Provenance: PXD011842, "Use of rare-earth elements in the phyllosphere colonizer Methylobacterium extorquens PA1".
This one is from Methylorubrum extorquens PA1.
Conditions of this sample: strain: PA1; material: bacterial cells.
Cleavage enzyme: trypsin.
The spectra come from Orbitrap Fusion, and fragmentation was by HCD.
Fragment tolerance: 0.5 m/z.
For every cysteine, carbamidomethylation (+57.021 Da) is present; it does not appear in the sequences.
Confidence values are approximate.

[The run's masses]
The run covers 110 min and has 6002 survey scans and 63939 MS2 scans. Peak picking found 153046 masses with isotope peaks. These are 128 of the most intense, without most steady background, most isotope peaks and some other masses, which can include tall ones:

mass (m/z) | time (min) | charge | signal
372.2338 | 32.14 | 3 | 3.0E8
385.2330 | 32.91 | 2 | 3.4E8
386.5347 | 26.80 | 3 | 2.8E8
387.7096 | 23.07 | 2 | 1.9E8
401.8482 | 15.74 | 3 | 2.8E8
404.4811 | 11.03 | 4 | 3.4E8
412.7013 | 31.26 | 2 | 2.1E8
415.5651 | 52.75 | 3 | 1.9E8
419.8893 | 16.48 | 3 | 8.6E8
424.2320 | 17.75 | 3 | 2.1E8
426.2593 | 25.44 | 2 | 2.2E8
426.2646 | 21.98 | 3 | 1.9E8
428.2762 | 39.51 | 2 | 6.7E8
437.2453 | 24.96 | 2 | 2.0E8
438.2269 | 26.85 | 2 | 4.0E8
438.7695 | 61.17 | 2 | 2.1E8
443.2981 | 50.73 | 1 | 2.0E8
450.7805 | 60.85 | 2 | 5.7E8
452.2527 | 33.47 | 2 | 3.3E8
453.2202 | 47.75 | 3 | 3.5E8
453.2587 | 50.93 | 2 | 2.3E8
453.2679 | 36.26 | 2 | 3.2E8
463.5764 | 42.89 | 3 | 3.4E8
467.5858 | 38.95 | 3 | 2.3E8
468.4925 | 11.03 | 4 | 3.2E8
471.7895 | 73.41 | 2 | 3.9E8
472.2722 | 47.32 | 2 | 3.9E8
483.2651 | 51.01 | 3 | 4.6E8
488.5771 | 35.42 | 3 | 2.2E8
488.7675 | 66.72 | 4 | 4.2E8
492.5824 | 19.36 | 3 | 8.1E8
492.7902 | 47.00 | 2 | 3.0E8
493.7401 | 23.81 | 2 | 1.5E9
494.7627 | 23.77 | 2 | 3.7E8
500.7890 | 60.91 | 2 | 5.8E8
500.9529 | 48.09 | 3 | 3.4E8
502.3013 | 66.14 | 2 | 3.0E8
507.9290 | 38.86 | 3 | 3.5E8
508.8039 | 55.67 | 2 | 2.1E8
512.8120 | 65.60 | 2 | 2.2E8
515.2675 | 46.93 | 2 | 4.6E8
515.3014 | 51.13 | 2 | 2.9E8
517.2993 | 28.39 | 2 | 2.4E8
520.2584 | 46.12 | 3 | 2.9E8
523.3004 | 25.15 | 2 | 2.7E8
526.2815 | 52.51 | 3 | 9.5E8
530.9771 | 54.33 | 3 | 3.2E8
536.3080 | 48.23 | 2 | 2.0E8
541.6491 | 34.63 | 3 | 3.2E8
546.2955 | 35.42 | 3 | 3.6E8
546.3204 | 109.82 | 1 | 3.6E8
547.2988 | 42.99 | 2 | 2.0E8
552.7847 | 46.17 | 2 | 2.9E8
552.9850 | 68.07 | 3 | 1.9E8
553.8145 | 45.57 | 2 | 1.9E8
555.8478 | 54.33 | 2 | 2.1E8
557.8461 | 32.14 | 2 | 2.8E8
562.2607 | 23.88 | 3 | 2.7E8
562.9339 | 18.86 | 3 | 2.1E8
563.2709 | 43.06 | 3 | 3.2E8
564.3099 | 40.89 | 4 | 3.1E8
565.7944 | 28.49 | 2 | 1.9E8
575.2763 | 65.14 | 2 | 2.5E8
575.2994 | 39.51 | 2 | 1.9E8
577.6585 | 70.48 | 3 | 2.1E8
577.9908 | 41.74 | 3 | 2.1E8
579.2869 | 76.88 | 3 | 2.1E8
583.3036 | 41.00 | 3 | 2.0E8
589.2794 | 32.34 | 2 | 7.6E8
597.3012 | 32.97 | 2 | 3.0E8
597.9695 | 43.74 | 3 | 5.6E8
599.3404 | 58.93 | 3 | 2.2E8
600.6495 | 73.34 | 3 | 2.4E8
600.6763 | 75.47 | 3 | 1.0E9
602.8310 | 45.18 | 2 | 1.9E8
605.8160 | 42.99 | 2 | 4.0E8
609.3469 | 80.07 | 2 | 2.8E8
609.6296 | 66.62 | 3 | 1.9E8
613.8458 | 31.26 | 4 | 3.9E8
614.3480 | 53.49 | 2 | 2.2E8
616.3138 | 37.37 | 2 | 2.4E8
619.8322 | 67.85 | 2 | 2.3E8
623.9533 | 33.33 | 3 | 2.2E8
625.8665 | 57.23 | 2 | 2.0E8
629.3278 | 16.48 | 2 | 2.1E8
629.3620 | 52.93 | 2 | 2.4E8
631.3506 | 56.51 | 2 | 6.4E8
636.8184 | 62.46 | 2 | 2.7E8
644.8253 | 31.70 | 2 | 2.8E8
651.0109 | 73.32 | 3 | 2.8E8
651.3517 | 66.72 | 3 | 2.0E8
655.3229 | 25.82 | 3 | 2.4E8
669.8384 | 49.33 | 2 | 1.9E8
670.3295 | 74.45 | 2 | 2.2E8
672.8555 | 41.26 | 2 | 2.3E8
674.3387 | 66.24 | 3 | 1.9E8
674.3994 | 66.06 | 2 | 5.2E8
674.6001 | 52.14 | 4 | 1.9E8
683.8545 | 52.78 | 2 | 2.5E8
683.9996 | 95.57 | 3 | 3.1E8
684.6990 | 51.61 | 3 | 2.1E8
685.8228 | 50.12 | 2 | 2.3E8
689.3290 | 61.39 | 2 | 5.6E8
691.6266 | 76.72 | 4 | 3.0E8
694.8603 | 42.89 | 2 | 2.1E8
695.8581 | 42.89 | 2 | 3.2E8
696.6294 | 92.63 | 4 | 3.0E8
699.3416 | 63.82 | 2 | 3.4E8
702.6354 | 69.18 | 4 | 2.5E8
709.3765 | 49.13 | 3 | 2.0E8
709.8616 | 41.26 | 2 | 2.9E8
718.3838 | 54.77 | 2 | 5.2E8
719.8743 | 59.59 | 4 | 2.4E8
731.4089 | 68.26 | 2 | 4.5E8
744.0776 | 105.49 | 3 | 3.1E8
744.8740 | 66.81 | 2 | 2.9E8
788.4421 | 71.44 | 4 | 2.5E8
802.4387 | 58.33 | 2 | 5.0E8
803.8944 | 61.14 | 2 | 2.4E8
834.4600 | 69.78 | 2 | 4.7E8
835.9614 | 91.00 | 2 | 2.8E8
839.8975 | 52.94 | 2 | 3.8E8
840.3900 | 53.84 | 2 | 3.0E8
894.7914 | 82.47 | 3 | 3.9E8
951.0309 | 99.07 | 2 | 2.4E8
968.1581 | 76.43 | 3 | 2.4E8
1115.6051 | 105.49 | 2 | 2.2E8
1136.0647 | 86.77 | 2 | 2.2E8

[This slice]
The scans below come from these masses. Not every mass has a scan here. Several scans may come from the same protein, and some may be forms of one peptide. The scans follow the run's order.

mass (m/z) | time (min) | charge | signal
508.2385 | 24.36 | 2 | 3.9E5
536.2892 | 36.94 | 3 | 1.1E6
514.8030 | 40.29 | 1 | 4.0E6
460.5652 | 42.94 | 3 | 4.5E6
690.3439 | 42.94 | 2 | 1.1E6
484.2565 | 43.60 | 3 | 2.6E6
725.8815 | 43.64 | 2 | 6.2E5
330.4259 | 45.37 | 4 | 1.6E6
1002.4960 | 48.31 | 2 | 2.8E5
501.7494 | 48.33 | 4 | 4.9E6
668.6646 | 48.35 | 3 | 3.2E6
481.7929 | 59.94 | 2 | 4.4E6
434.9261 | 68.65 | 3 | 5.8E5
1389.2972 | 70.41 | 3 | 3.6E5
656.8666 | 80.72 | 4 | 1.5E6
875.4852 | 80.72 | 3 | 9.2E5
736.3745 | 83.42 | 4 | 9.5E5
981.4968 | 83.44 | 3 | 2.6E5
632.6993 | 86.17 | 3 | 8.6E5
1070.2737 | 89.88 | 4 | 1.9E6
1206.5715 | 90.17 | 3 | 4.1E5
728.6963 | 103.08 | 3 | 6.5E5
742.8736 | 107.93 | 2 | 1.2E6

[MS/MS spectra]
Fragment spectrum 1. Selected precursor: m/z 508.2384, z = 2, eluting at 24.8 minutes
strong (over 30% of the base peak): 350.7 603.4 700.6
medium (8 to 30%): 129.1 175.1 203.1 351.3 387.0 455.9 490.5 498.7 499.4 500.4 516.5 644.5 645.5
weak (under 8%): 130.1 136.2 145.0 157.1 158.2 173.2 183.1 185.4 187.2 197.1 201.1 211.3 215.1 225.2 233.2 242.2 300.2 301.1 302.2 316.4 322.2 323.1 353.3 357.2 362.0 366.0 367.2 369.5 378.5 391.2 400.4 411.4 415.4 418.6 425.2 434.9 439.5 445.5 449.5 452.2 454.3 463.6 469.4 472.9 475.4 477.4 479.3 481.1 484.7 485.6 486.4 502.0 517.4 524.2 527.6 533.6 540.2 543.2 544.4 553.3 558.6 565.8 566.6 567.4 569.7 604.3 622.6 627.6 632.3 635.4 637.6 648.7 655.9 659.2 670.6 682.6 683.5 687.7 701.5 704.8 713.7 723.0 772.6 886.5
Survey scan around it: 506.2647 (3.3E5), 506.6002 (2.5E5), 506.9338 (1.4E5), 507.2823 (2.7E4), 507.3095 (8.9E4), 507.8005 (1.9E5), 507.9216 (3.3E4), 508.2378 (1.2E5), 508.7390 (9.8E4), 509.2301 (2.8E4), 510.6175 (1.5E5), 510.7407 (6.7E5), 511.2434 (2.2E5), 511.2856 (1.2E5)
Peak identities: 603.4: y5; 700.6: y6; 350.7: y6 2+; 203.1: b2; 455.9: y8-H2O 2+; 175.1: y1 or a2; 499.4: precursor-H2O 2+; 604.3: y5 isotope; 701.5: y6 isotope
Possible identities:
1) SDLPPDTDR - tentative
Protein: Protein SlyX homolog (slyX, B7KT65, Methylorubrum extorquens), if the peptide is right

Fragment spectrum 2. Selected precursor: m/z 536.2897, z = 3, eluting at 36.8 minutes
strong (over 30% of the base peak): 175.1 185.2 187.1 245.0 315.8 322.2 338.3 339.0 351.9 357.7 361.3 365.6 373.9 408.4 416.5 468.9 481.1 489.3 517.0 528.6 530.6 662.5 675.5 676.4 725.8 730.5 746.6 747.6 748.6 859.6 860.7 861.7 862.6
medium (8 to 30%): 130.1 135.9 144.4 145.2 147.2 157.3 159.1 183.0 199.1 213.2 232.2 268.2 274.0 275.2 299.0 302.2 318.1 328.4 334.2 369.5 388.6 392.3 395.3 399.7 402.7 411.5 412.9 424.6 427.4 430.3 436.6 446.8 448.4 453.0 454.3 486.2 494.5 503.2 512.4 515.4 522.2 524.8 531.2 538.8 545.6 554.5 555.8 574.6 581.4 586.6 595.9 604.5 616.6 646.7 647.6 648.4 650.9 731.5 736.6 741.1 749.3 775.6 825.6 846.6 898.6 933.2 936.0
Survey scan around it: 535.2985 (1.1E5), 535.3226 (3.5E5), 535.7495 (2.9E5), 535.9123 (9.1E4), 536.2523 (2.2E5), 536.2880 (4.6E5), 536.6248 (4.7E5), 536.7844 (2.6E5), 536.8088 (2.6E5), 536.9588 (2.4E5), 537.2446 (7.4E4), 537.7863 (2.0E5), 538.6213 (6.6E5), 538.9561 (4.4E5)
Peak identities: 175.1: y1; 361.3: y3; 489.3: y4; 675.5: y6; 746.6: y7; 373.9: y7 2+; 859.6: y8; 481.1: y9 2+; 725.8: y13 2+; 748.6: b6; 416.5: b11 3+; 430.3: y8 2+ or y12 3+; 530.6: precursor-H2O 3+; 676.4: y6 isotope; 747.6: y7 isotope
Possible identities:
1) RYVDLTIAGEKADR - firm
Protein: Uncharacterized protein (TK0001_3013, A0A2N9AQH5, Methylorubrum extorquens)

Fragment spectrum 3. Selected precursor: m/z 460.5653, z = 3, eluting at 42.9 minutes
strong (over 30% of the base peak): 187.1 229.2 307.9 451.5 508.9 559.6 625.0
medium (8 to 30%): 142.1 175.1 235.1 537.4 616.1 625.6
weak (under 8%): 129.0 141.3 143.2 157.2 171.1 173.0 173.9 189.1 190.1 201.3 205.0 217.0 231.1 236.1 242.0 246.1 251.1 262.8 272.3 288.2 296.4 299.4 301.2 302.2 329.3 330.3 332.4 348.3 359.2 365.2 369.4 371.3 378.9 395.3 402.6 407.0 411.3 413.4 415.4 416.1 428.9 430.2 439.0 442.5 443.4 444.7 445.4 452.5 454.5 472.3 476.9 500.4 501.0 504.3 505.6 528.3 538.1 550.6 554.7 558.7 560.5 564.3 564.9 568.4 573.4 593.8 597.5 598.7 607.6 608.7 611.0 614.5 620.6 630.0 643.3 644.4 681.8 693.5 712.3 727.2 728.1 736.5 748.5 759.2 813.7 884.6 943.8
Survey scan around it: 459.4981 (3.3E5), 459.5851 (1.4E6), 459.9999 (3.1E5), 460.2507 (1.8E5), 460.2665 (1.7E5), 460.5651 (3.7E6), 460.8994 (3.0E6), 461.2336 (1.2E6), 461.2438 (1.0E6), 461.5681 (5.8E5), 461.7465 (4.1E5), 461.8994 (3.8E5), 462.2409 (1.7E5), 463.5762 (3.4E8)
Peak identities: 175.1: y1; 430.2: y3; 614.5: y5; 307.9: y5 2+; 451.5: y8 2+; 508.9: y9 2+; 559.6: y10 2+; 625.0: y11 2+; 616.1: y11-H2O 2+; 235.1: a2
Possible identities:
1) MMTDATDALVRR - firm
Protein: Phosphate-specific transport system accessory protein PhoU (Mchl_5184, B7KVL1, Methylorubrum extorquens)

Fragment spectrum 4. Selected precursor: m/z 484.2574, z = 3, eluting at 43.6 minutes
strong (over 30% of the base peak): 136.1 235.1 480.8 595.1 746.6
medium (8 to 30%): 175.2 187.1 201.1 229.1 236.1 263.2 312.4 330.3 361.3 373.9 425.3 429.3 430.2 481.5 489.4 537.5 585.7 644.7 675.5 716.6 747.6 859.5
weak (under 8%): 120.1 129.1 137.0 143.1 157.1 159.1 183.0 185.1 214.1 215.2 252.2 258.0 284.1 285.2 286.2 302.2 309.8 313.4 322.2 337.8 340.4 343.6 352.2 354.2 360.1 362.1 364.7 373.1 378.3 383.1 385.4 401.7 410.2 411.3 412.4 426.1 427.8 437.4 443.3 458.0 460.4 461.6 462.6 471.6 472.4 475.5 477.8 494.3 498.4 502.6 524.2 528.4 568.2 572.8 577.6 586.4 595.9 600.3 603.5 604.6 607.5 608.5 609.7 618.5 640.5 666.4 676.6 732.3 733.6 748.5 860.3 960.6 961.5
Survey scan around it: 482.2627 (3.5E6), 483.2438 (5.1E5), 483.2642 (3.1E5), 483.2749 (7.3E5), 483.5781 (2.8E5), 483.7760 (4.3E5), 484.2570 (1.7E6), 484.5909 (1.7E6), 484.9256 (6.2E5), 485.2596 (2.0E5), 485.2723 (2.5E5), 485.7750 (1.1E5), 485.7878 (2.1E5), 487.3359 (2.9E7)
Against scan 2, the neutral mass is about 156.10 Da lighter. Shared peaks include that scan's y1, y3, y4, y6, y7, y7 2+, y8 and y9 2+.
Peak identities: 175.2: y1; 361.3: y3; 489.4: y4; 618.5: y5; 675.5: y6; 746.6: y7; 373.9: y7 2+; 859.5: y8; 960.6: y9; 480.8: y9 2+; 537.5: y10 2+; 595.1: y11 2+; 644.7: y12 2+; 263.2: b2; 378.3: b3; 235.1: a2; 430.2: y8 2+ or y12 3+; 136.1: imm Y; 676.6: y6 isotope; 747.6: y7 isotope; 961.5: y9 isotope
Possible identities:
1) YVDLTIAGEKADR - firm
Protein: Uncharacterized protein (TK0001_3013, A0A2N9AQH5, Methylorubrum extorquens)

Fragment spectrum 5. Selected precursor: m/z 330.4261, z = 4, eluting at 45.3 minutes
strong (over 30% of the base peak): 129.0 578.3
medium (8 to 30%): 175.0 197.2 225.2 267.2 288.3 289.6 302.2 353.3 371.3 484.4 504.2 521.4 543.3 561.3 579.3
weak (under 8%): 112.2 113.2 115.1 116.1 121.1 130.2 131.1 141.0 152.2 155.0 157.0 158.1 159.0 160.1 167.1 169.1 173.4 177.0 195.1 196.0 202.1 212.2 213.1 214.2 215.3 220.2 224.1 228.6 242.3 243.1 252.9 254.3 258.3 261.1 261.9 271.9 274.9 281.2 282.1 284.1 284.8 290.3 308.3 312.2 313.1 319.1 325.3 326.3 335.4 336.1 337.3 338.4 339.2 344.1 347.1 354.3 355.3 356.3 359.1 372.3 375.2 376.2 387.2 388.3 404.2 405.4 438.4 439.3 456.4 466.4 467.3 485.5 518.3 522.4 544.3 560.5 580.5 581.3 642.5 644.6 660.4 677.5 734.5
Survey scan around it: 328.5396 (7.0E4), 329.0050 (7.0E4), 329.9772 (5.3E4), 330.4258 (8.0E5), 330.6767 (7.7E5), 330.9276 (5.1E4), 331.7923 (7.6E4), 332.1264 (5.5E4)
Peak identities: none made
Possible identities: unknown

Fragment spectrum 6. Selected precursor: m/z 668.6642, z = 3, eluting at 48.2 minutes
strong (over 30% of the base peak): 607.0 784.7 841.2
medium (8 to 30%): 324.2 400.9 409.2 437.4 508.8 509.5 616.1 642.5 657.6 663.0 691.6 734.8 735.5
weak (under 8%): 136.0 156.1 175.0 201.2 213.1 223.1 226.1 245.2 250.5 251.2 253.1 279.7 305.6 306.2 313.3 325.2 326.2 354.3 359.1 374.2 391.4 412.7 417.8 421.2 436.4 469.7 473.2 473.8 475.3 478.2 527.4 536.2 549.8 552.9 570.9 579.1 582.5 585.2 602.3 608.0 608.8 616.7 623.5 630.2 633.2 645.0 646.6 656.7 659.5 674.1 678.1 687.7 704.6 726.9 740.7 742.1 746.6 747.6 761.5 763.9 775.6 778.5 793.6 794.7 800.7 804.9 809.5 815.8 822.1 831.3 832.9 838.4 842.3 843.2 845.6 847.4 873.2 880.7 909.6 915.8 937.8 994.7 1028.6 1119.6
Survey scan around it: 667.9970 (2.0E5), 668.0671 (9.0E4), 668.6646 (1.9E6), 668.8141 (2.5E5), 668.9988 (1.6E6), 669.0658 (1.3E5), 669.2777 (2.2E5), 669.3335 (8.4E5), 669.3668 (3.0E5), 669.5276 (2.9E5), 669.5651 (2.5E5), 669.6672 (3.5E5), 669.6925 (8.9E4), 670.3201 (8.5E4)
Peak identities: 800.7: y6; 400.9: y6 2+; 508.8: y8 2+; 691.6: y11 2+; 734.8: y12 2+; 784.7: y13 2+; 841.2: y14 2+; 607.0: y15 3+; 324.2: b3; 623.5: b6; 409.2: a4; 437.4: b4 or b8 2+; 663.0: precursor-H2O 3+
Possible identities:
1) ADHIVSSYDTDLENLRR - firm
Protein: Phosphate-specific transport system accessory protein PhoU (Mchl_5184, B7KVL1, Methylorubrum extorquens)

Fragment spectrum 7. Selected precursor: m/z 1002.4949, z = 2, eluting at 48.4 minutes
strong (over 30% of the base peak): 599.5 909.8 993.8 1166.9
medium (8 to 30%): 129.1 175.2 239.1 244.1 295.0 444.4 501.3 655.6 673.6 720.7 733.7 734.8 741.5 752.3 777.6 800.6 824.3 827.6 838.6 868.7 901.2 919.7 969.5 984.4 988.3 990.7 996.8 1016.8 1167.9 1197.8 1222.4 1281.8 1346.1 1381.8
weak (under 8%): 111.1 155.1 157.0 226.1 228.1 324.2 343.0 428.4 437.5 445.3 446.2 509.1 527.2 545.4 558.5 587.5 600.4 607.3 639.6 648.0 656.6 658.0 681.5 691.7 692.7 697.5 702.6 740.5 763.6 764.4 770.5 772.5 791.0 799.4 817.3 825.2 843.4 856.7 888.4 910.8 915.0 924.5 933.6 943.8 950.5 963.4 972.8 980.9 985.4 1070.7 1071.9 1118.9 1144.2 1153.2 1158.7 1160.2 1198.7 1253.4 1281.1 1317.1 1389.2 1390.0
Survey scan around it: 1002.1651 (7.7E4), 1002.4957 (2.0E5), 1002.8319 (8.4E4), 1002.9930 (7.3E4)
Peak identities: 175.2: y1; 444.4: y3; 558.5: y4; 800.6: y6; 1016.8: y8; 648.0: y10 2+; 1381.8: y11; 909.8: y15 2+; 324.2: b3; 988.3: b9; 993.8: precursor-H2O 2+
Possible identities:
1) ADHIVSSYDTDLENLRR - firm
Protein: Phosphate-specific transport system accessory protein PhoU (Mchl_5184, B7KVL1, Methylorubrum extorquens)

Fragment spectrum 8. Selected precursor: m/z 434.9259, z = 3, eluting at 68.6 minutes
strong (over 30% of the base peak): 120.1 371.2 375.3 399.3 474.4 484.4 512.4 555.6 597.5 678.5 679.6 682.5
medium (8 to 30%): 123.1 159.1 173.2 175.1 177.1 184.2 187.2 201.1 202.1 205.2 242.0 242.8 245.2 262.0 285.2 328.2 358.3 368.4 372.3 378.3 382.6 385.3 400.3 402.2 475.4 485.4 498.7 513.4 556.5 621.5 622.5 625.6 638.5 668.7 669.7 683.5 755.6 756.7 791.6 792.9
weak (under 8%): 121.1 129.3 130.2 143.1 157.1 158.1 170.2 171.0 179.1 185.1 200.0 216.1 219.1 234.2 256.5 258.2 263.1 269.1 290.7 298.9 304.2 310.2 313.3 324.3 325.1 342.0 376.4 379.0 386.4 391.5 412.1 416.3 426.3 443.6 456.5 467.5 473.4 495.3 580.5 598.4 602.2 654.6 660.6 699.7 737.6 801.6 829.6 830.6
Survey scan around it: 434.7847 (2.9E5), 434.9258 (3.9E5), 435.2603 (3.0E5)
Peak identities: 175.1: y1; 375.3: y3; 474.4: y4; 621.5: y5; 678.5: y6; 791.6: y7; 328.2: b3; 399.3: b4; 512.4: b5; 625.6: b6; 313.3: b6 2+; 682.5: b7; 829.6: b8; 245.2: y2-NH3; 358.3: y3-NH3; 310.2: b3-H2O; 495.3: b5-NH3; 129.3: a1; 120.1: imm F; 376.4: y3 isotope; 400.3: b4 isotope; 475.4: y4 isotope; 513.4: b5 isotope; 622.5: y5 isotope; 679.6: y6 isotope; 683.5: b7 isotope
Possible identities:
1) RGNALLGFVLSR - firm
Protein: Ribosomal-protein-alanine N-acetyltransferase (rimI, A0A1S1P5Y5, Methylorubrum extorquens)

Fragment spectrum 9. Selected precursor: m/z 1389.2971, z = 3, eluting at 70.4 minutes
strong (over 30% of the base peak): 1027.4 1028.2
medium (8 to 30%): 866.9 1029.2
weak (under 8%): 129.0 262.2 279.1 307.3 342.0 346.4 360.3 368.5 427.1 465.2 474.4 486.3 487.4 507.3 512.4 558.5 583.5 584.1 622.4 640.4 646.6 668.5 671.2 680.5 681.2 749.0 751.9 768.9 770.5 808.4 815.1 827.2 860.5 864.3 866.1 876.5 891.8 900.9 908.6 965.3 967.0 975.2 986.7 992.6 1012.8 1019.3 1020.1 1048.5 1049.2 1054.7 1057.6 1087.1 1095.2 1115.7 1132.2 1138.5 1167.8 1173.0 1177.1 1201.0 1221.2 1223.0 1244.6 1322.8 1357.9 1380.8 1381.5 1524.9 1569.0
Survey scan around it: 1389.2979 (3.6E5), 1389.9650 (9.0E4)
Peak identities: none made
Possible identities: unassigned

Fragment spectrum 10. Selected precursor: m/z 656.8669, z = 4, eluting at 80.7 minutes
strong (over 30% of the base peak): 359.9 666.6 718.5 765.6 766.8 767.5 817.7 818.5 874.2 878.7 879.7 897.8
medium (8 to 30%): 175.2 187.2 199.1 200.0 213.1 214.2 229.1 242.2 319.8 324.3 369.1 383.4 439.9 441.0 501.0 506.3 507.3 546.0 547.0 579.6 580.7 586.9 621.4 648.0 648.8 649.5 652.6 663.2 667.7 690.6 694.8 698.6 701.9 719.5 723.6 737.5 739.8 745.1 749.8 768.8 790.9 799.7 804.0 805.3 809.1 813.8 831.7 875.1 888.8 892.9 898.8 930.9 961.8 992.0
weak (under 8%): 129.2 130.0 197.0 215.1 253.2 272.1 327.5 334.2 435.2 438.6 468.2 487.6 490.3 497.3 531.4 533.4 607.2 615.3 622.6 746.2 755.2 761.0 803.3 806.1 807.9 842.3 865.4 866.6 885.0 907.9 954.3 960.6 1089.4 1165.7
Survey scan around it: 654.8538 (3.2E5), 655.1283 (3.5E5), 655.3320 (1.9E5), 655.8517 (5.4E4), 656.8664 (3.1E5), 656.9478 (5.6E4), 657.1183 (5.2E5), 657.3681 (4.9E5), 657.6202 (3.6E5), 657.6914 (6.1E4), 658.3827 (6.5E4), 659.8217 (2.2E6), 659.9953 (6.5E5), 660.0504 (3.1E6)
Peak identities: 175.2: y1; 506.3: y4; 621.4: y5; 718.5: y6; 359.9: y6 2+; 831.7: y7; 960.6: y8; 666.6: y11 2+; 723.6: y12 2+; 817.7: y14 2+; 874.2: y15 2+; 930.9: y16 2+; 187.2: b2; 765.6: b7; 383.4: b7 2+; 878.7: b8; 439.9: b8 2+; 547.0: b10 2+; 897.8: b16 2+; 954.3: b17 2+; 649.5: b6-NH3; 888.8: b16-H2O 2+; 737.5: a7; 652.6: precursor-H2O 4+; 622.6: y5 isotope; 719.5: y6 isotope; 879.7: b8 isotope
Possible identities:
1) ADIRPIVIITSNNEKELPDAFLR - firm
Protein: AAA+ ATPase domain-containing protein (TK0001_0669, A0A2N9AIX1, Methylorubrum extorquens)

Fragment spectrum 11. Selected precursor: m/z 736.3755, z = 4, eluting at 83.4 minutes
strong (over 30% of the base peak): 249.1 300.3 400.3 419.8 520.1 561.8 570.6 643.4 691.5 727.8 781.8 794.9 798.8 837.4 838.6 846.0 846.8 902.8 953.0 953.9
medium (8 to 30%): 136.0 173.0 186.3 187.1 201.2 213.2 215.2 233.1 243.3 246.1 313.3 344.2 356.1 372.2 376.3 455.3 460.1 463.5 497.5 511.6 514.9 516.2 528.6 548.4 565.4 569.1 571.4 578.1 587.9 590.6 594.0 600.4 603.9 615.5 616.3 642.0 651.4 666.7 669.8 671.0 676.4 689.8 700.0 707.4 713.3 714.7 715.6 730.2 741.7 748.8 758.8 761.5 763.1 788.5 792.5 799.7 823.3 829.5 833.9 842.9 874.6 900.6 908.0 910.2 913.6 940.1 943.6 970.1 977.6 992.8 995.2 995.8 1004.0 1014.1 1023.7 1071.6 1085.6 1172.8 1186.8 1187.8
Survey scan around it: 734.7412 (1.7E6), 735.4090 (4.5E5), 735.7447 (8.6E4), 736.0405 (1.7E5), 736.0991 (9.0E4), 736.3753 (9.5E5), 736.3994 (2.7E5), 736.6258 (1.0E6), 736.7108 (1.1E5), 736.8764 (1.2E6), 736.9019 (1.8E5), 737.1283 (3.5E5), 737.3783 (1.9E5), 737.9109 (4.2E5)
Peak identities: 400.3: y3; 600.4: y5; 798.8: y7; 1085.6: y10; 1186.8: y11; 700.0: y13 2+; 781.8: y14 2+; 846.0: y15 2+; 902.8: y16 2+; 953.0: y17 2+; 313.3: b6 2+; 419.8: b8 2+; 520.1: b10 2+; 570.6: b11 2+; 691.5: b13 2+; 829.5: b15 2+; 799.7: y7 isotope
Possible identities:
1) IGDHTTNVAETIEYLVTGETPTAERPK - firm
Protein: Phosphate-specific transport system accessory protein PhoU (Mchl_5184, B7KVL1, Methylorubrum extorquens)

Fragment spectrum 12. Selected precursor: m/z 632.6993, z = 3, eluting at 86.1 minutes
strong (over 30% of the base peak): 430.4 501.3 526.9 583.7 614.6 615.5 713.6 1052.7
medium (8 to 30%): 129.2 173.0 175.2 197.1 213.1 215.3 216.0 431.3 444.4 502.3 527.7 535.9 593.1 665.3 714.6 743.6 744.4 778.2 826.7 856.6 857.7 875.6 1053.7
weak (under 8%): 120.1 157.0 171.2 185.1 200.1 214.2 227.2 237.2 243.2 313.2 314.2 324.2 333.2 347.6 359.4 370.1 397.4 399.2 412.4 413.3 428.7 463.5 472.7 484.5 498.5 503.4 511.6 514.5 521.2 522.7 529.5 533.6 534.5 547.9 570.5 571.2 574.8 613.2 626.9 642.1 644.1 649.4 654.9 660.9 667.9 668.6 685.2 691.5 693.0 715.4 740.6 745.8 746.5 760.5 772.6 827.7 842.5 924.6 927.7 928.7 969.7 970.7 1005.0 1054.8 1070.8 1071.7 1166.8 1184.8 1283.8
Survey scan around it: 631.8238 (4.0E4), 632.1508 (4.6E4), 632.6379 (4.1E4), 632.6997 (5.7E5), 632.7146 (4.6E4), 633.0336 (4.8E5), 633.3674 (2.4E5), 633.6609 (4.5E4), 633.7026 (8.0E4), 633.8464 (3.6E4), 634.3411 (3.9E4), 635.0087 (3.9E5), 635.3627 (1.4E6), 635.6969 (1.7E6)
Peak identities: 175.2: y1; 333.2: y3; 430.4: y4; 216.0: y4 2+; 501.3: y5; 614.6: y6; 713.6: y7; 826.7: y8; 927.7: y9; 521.2: y10 2+; 743.6: b7; 856.6: b8; 969.7: b9; 1070.8: b10; 535.9: b10 2+; 412.4: y4-H2O; 875.6: y17-H2O 2+; 1052.7: b10-H2O; 526.9: b10-H2O 2+; 583.7: b11-H2O 2+; 431.3: y4 isotope; 502.3: y5 isotope; 615.5: y6 isotope; 714.6: y7 isotope; 827.7: y8 isotope; 857.7: b8 isotope; 1053.7: b10-H2O isotope; 1071.7: b10 isotope
Possible identities:
1) KAVDEAEILTIVLAPSAR - firm
Protein: Ribosomal-protein-alanine N-acetyltransferase (rimI, A0A1S1P5Y5, Methylorubrum extorquens)

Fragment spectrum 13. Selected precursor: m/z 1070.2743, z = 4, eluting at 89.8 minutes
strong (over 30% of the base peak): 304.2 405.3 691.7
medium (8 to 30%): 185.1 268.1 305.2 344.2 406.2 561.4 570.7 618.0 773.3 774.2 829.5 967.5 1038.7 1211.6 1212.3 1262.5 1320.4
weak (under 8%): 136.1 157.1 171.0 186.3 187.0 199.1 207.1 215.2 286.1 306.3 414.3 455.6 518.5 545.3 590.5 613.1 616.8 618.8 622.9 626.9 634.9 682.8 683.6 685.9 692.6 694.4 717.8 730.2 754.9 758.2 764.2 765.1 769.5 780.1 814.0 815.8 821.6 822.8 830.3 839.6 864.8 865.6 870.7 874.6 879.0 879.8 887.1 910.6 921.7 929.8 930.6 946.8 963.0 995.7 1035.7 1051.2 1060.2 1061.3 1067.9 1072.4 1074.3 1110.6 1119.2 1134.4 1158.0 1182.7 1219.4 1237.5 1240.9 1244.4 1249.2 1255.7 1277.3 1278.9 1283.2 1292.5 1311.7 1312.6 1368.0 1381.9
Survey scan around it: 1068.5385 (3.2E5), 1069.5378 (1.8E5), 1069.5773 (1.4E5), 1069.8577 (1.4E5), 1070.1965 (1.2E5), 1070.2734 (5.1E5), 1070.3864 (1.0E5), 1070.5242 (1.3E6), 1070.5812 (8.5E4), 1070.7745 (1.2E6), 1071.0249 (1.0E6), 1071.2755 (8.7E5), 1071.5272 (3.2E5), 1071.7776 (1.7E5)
Compared with scan 11, this peptide measures about 1335.60 Da heavier. The peaks in common include that scan's b11 2+, b13 2+ and b15 2+.
Peak identities: 207.1: y2; 304.2: y3; 405.3: y4; 518.5: y5; 967.5: y9; 1182.7: y22 2+; 1211.6: y23 2+; 1038.7: b10; 570.7: b11 2+; 691.7: b13 2+; 773.3: b14 2+; 829.5: b15 2+; 268.1: b3-H2O; 561.4: b11-H2O 2+; 618.0: b12-H2O 2+; 136.1: imm Y; 406.2: y4 isotope
Possible identities:
1) IGDHTTNVAETIEYLVTGETPTAERPKNDASNYATITPST - firm
Protein: Phosphate-specific transport system accessory protein PhoU (Mchl_5184, B7KVL1, Methylorubrum extorquens)

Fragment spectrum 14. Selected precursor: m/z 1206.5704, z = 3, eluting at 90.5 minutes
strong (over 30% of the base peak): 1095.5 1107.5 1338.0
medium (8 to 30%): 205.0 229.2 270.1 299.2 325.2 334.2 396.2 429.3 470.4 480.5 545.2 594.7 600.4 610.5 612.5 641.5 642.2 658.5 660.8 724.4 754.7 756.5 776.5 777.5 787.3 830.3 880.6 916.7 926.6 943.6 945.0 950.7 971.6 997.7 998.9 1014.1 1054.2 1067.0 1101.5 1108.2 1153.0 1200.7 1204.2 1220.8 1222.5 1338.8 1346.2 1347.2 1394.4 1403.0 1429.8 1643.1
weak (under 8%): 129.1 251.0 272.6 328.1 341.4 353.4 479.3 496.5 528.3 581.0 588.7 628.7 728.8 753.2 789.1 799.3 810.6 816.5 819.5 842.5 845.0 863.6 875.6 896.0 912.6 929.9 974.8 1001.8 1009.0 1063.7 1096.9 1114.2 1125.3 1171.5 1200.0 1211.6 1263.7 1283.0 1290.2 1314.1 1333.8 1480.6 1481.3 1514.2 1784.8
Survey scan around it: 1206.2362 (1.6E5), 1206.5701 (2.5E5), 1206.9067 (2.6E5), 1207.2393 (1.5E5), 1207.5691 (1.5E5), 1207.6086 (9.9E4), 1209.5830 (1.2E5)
Peak identities: none made
Possible identities: unassigned

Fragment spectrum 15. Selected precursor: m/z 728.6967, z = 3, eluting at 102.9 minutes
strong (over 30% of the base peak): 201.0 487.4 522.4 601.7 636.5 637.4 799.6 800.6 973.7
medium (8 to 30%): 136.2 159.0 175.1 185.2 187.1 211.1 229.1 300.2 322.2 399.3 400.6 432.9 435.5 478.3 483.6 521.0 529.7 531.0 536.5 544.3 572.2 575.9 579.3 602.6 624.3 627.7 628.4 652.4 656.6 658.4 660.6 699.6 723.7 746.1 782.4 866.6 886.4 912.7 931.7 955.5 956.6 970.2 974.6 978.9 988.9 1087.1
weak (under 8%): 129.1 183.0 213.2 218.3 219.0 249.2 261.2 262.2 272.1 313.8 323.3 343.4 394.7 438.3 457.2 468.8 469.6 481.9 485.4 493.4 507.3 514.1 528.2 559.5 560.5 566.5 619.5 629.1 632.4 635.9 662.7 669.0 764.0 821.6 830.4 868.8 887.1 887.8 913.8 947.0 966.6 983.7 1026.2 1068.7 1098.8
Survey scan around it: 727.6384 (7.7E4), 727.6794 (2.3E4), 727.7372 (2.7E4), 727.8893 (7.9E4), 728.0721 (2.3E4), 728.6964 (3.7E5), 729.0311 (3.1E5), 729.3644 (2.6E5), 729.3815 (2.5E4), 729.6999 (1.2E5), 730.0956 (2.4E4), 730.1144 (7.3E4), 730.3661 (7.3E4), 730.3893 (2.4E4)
Peak identities: 175.1: y1; 435.5: y3; 218.3: y3 2+; 522.4: y4; 636.5: y5; 799.6: y6; 400.6: y6 2+; 912.7: y7; 983.7: y8; 1098.8: y9; 978.9: y16 2+; 973.7: b8; 487.4: b8 2+; 601.7: b10 2+; 955.5: b8-H2O; 1068.7: b9-H2O; 866.6: b15-H2O 2+; 136.2: imm Y; 800.6: y6 isotope; 913.8: y7 isotope; 974.6: b8 isotope
Possible identities:
1) EVWERDSAIDALYNSLFR - firm
Protein: Phosphate-specific transport system accessory protein PhoU (Mchl_5184, B7KVL1, Methylorubrum extorquens)

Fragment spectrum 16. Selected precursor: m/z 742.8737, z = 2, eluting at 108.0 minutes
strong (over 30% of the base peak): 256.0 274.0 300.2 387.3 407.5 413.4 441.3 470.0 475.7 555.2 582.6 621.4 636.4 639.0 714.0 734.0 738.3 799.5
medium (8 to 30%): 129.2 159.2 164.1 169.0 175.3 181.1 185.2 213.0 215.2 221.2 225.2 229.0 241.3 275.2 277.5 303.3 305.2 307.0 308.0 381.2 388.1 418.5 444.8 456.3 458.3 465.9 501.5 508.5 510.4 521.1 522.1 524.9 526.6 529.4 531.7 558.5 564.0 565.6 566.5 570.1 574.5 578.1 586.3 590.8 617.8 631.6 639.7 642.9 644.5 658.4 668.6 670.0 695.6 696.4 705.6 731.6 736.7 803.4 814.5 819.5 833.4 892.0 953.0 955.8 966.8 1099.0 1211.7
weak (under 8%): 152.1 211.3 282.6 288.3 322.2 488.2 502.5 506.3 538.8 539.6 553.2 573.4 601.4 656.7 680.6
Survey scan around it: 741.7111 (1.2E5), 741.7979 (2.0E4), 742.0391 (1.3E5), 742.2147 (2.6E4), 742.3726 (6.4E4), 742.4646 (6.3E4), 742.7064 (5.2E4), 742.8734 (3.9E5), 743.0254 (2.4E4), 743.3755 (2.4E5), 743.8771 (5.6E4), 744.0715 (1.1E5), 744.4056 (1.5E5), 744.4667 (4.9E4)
Relative to scan 15, the neutral mass is about 699.34 Da lighter. Shared peaks include scan 15's y1, y5 and y6. Moved by the same mass: scan 15's b8 to 274.0 (b3 here).
Peak identities: 175.3: y1; 322.2: y2; 636.4: y5; 799.5: y6; 1211.7: y10; 274.0: b3; 387.3: b4; 573.4: b6; 305.2: y2-NH3; 185.2: b2-H2O; 256.0: b3-H2O; 734.0: precursor-H2O 2+; 388.1: b4 isotope
Possible identities:
1) DSAIDALYNSLFR - firm
Protein: Phosphate-specific transport system accessory protein PhoU (Mchl_5184, B7KVL1, Methylorubrum extorquens)

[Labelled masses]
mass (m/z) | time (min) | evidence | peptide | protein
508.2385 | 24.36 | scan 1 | SDLPPDTDR (only a guess) | slyX, if the peptide is right
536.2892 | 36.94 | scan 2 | RYVDLTIAGEKADR | Uncharacterized protein (A0A2N9AQH5)
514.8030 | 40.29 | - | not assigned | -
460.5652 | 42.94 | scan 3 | MMTDATDALVRR | Phosphate-specific transport system accessory protein PhoU (B7KVL1)
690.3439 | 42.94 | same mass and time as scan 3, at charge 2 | MMTDATDALVRR | Phosphate-specific transport system accessory protein PhoU (B7KVL1)
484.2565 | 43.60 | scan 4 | YVDLTIAGEKADR | Uncharacterized protein (A0A2N9AQH5)
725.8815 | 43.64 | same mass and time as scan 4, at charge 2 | YVDLTIAGEKADR | Uncharacterized protein (A0A2N9AQH5)
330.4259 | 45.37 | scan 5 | not assigned | -
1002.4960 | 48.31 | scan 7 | ADHIVSSYDTDLENLRR | Phosphate-specific transport system accessory protein PhoU (B7KVL1)
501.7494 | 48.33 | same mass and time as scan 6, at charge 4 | ADHIVSSYDTDLENLRR | Phosphate-specific transport system accessory protein PhoU (B7KVL1)
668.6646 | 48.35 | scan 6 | ADHIVSSYDTDLENLRR | Phosphate-specific transport system accessory protein PhoU (B7KVL1)
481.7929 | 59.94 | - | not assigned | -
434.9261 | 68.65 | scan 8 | RGNALLGFVLSR | rimI
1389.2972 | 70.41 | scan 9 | not assigned | -
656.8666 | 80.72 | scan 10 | ADIRPIVIITSNNEKELPDAFLR | AAA+ ATPase domain-containing protein (A0A2N9AIX1)
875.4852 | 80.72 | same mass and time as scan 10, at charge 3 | ADIRPIVIITSNNEKELPDAFLR | AAA+ ATPase domain-containing protein (A0A2N9AIX1)
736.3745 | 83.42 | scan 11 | IGDHTTNVAETIEYLVTGETPTAERPK | Phosphate-specific transport system accessory protein PhoU (B7KVL1)
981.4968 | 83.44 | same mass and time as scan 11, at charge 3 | IGDHTTNVAETIEYLVTGETPTAERPK | Phosphate-specific transport system accessory protein PhoU (B7KVL1)
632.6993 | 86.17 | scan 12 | KAVDEAEILTIVLAPSAR | rimI
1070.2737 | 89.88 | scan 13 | IGDHTTNVAETIEYLVTGETPTAERPKNDASNYATITPST | Phosphate-specific transport system accessory protein PhoU (B7KVL1)
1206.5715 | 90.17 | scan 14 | not assigned | -
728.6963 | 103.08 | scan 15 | EVWERDSAIDALYNSLFR | Phosphate-specific transport system accessory protein PhoU (B7KVL1)
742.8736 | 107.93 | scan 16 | DSAIDALYNSLFR | Phosphate-specific transport system accessory protein PhoU (B7KVL1)

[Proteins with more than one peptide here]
- Scans 2 and 4: 2 peptides of Uncharacterized protein (TK0001_3013, A0A2N9AQH5, Methylorubrum extorquens). These scans cover residues 156-169 of its 169 residues.
- Scans 3, 6, 7, 11, 13, 15 and 16: 6 peptides of Phosphate-specific transport system accessory protein PhoU (Mchl_5184, B7KVL1, Methylorubrum extorquens). These scans cover residues 2-18, 30-41, 152-169 and 198-237 of its 237 residues.
- Scans 8 and 12: 2 peptides of Ribosomal-protein-alanine N-acetyltransferase (rimI, A0A1S1P5Y5, Methylorubrum extorquens). These scans cover residues 72-101 of its 173 residues.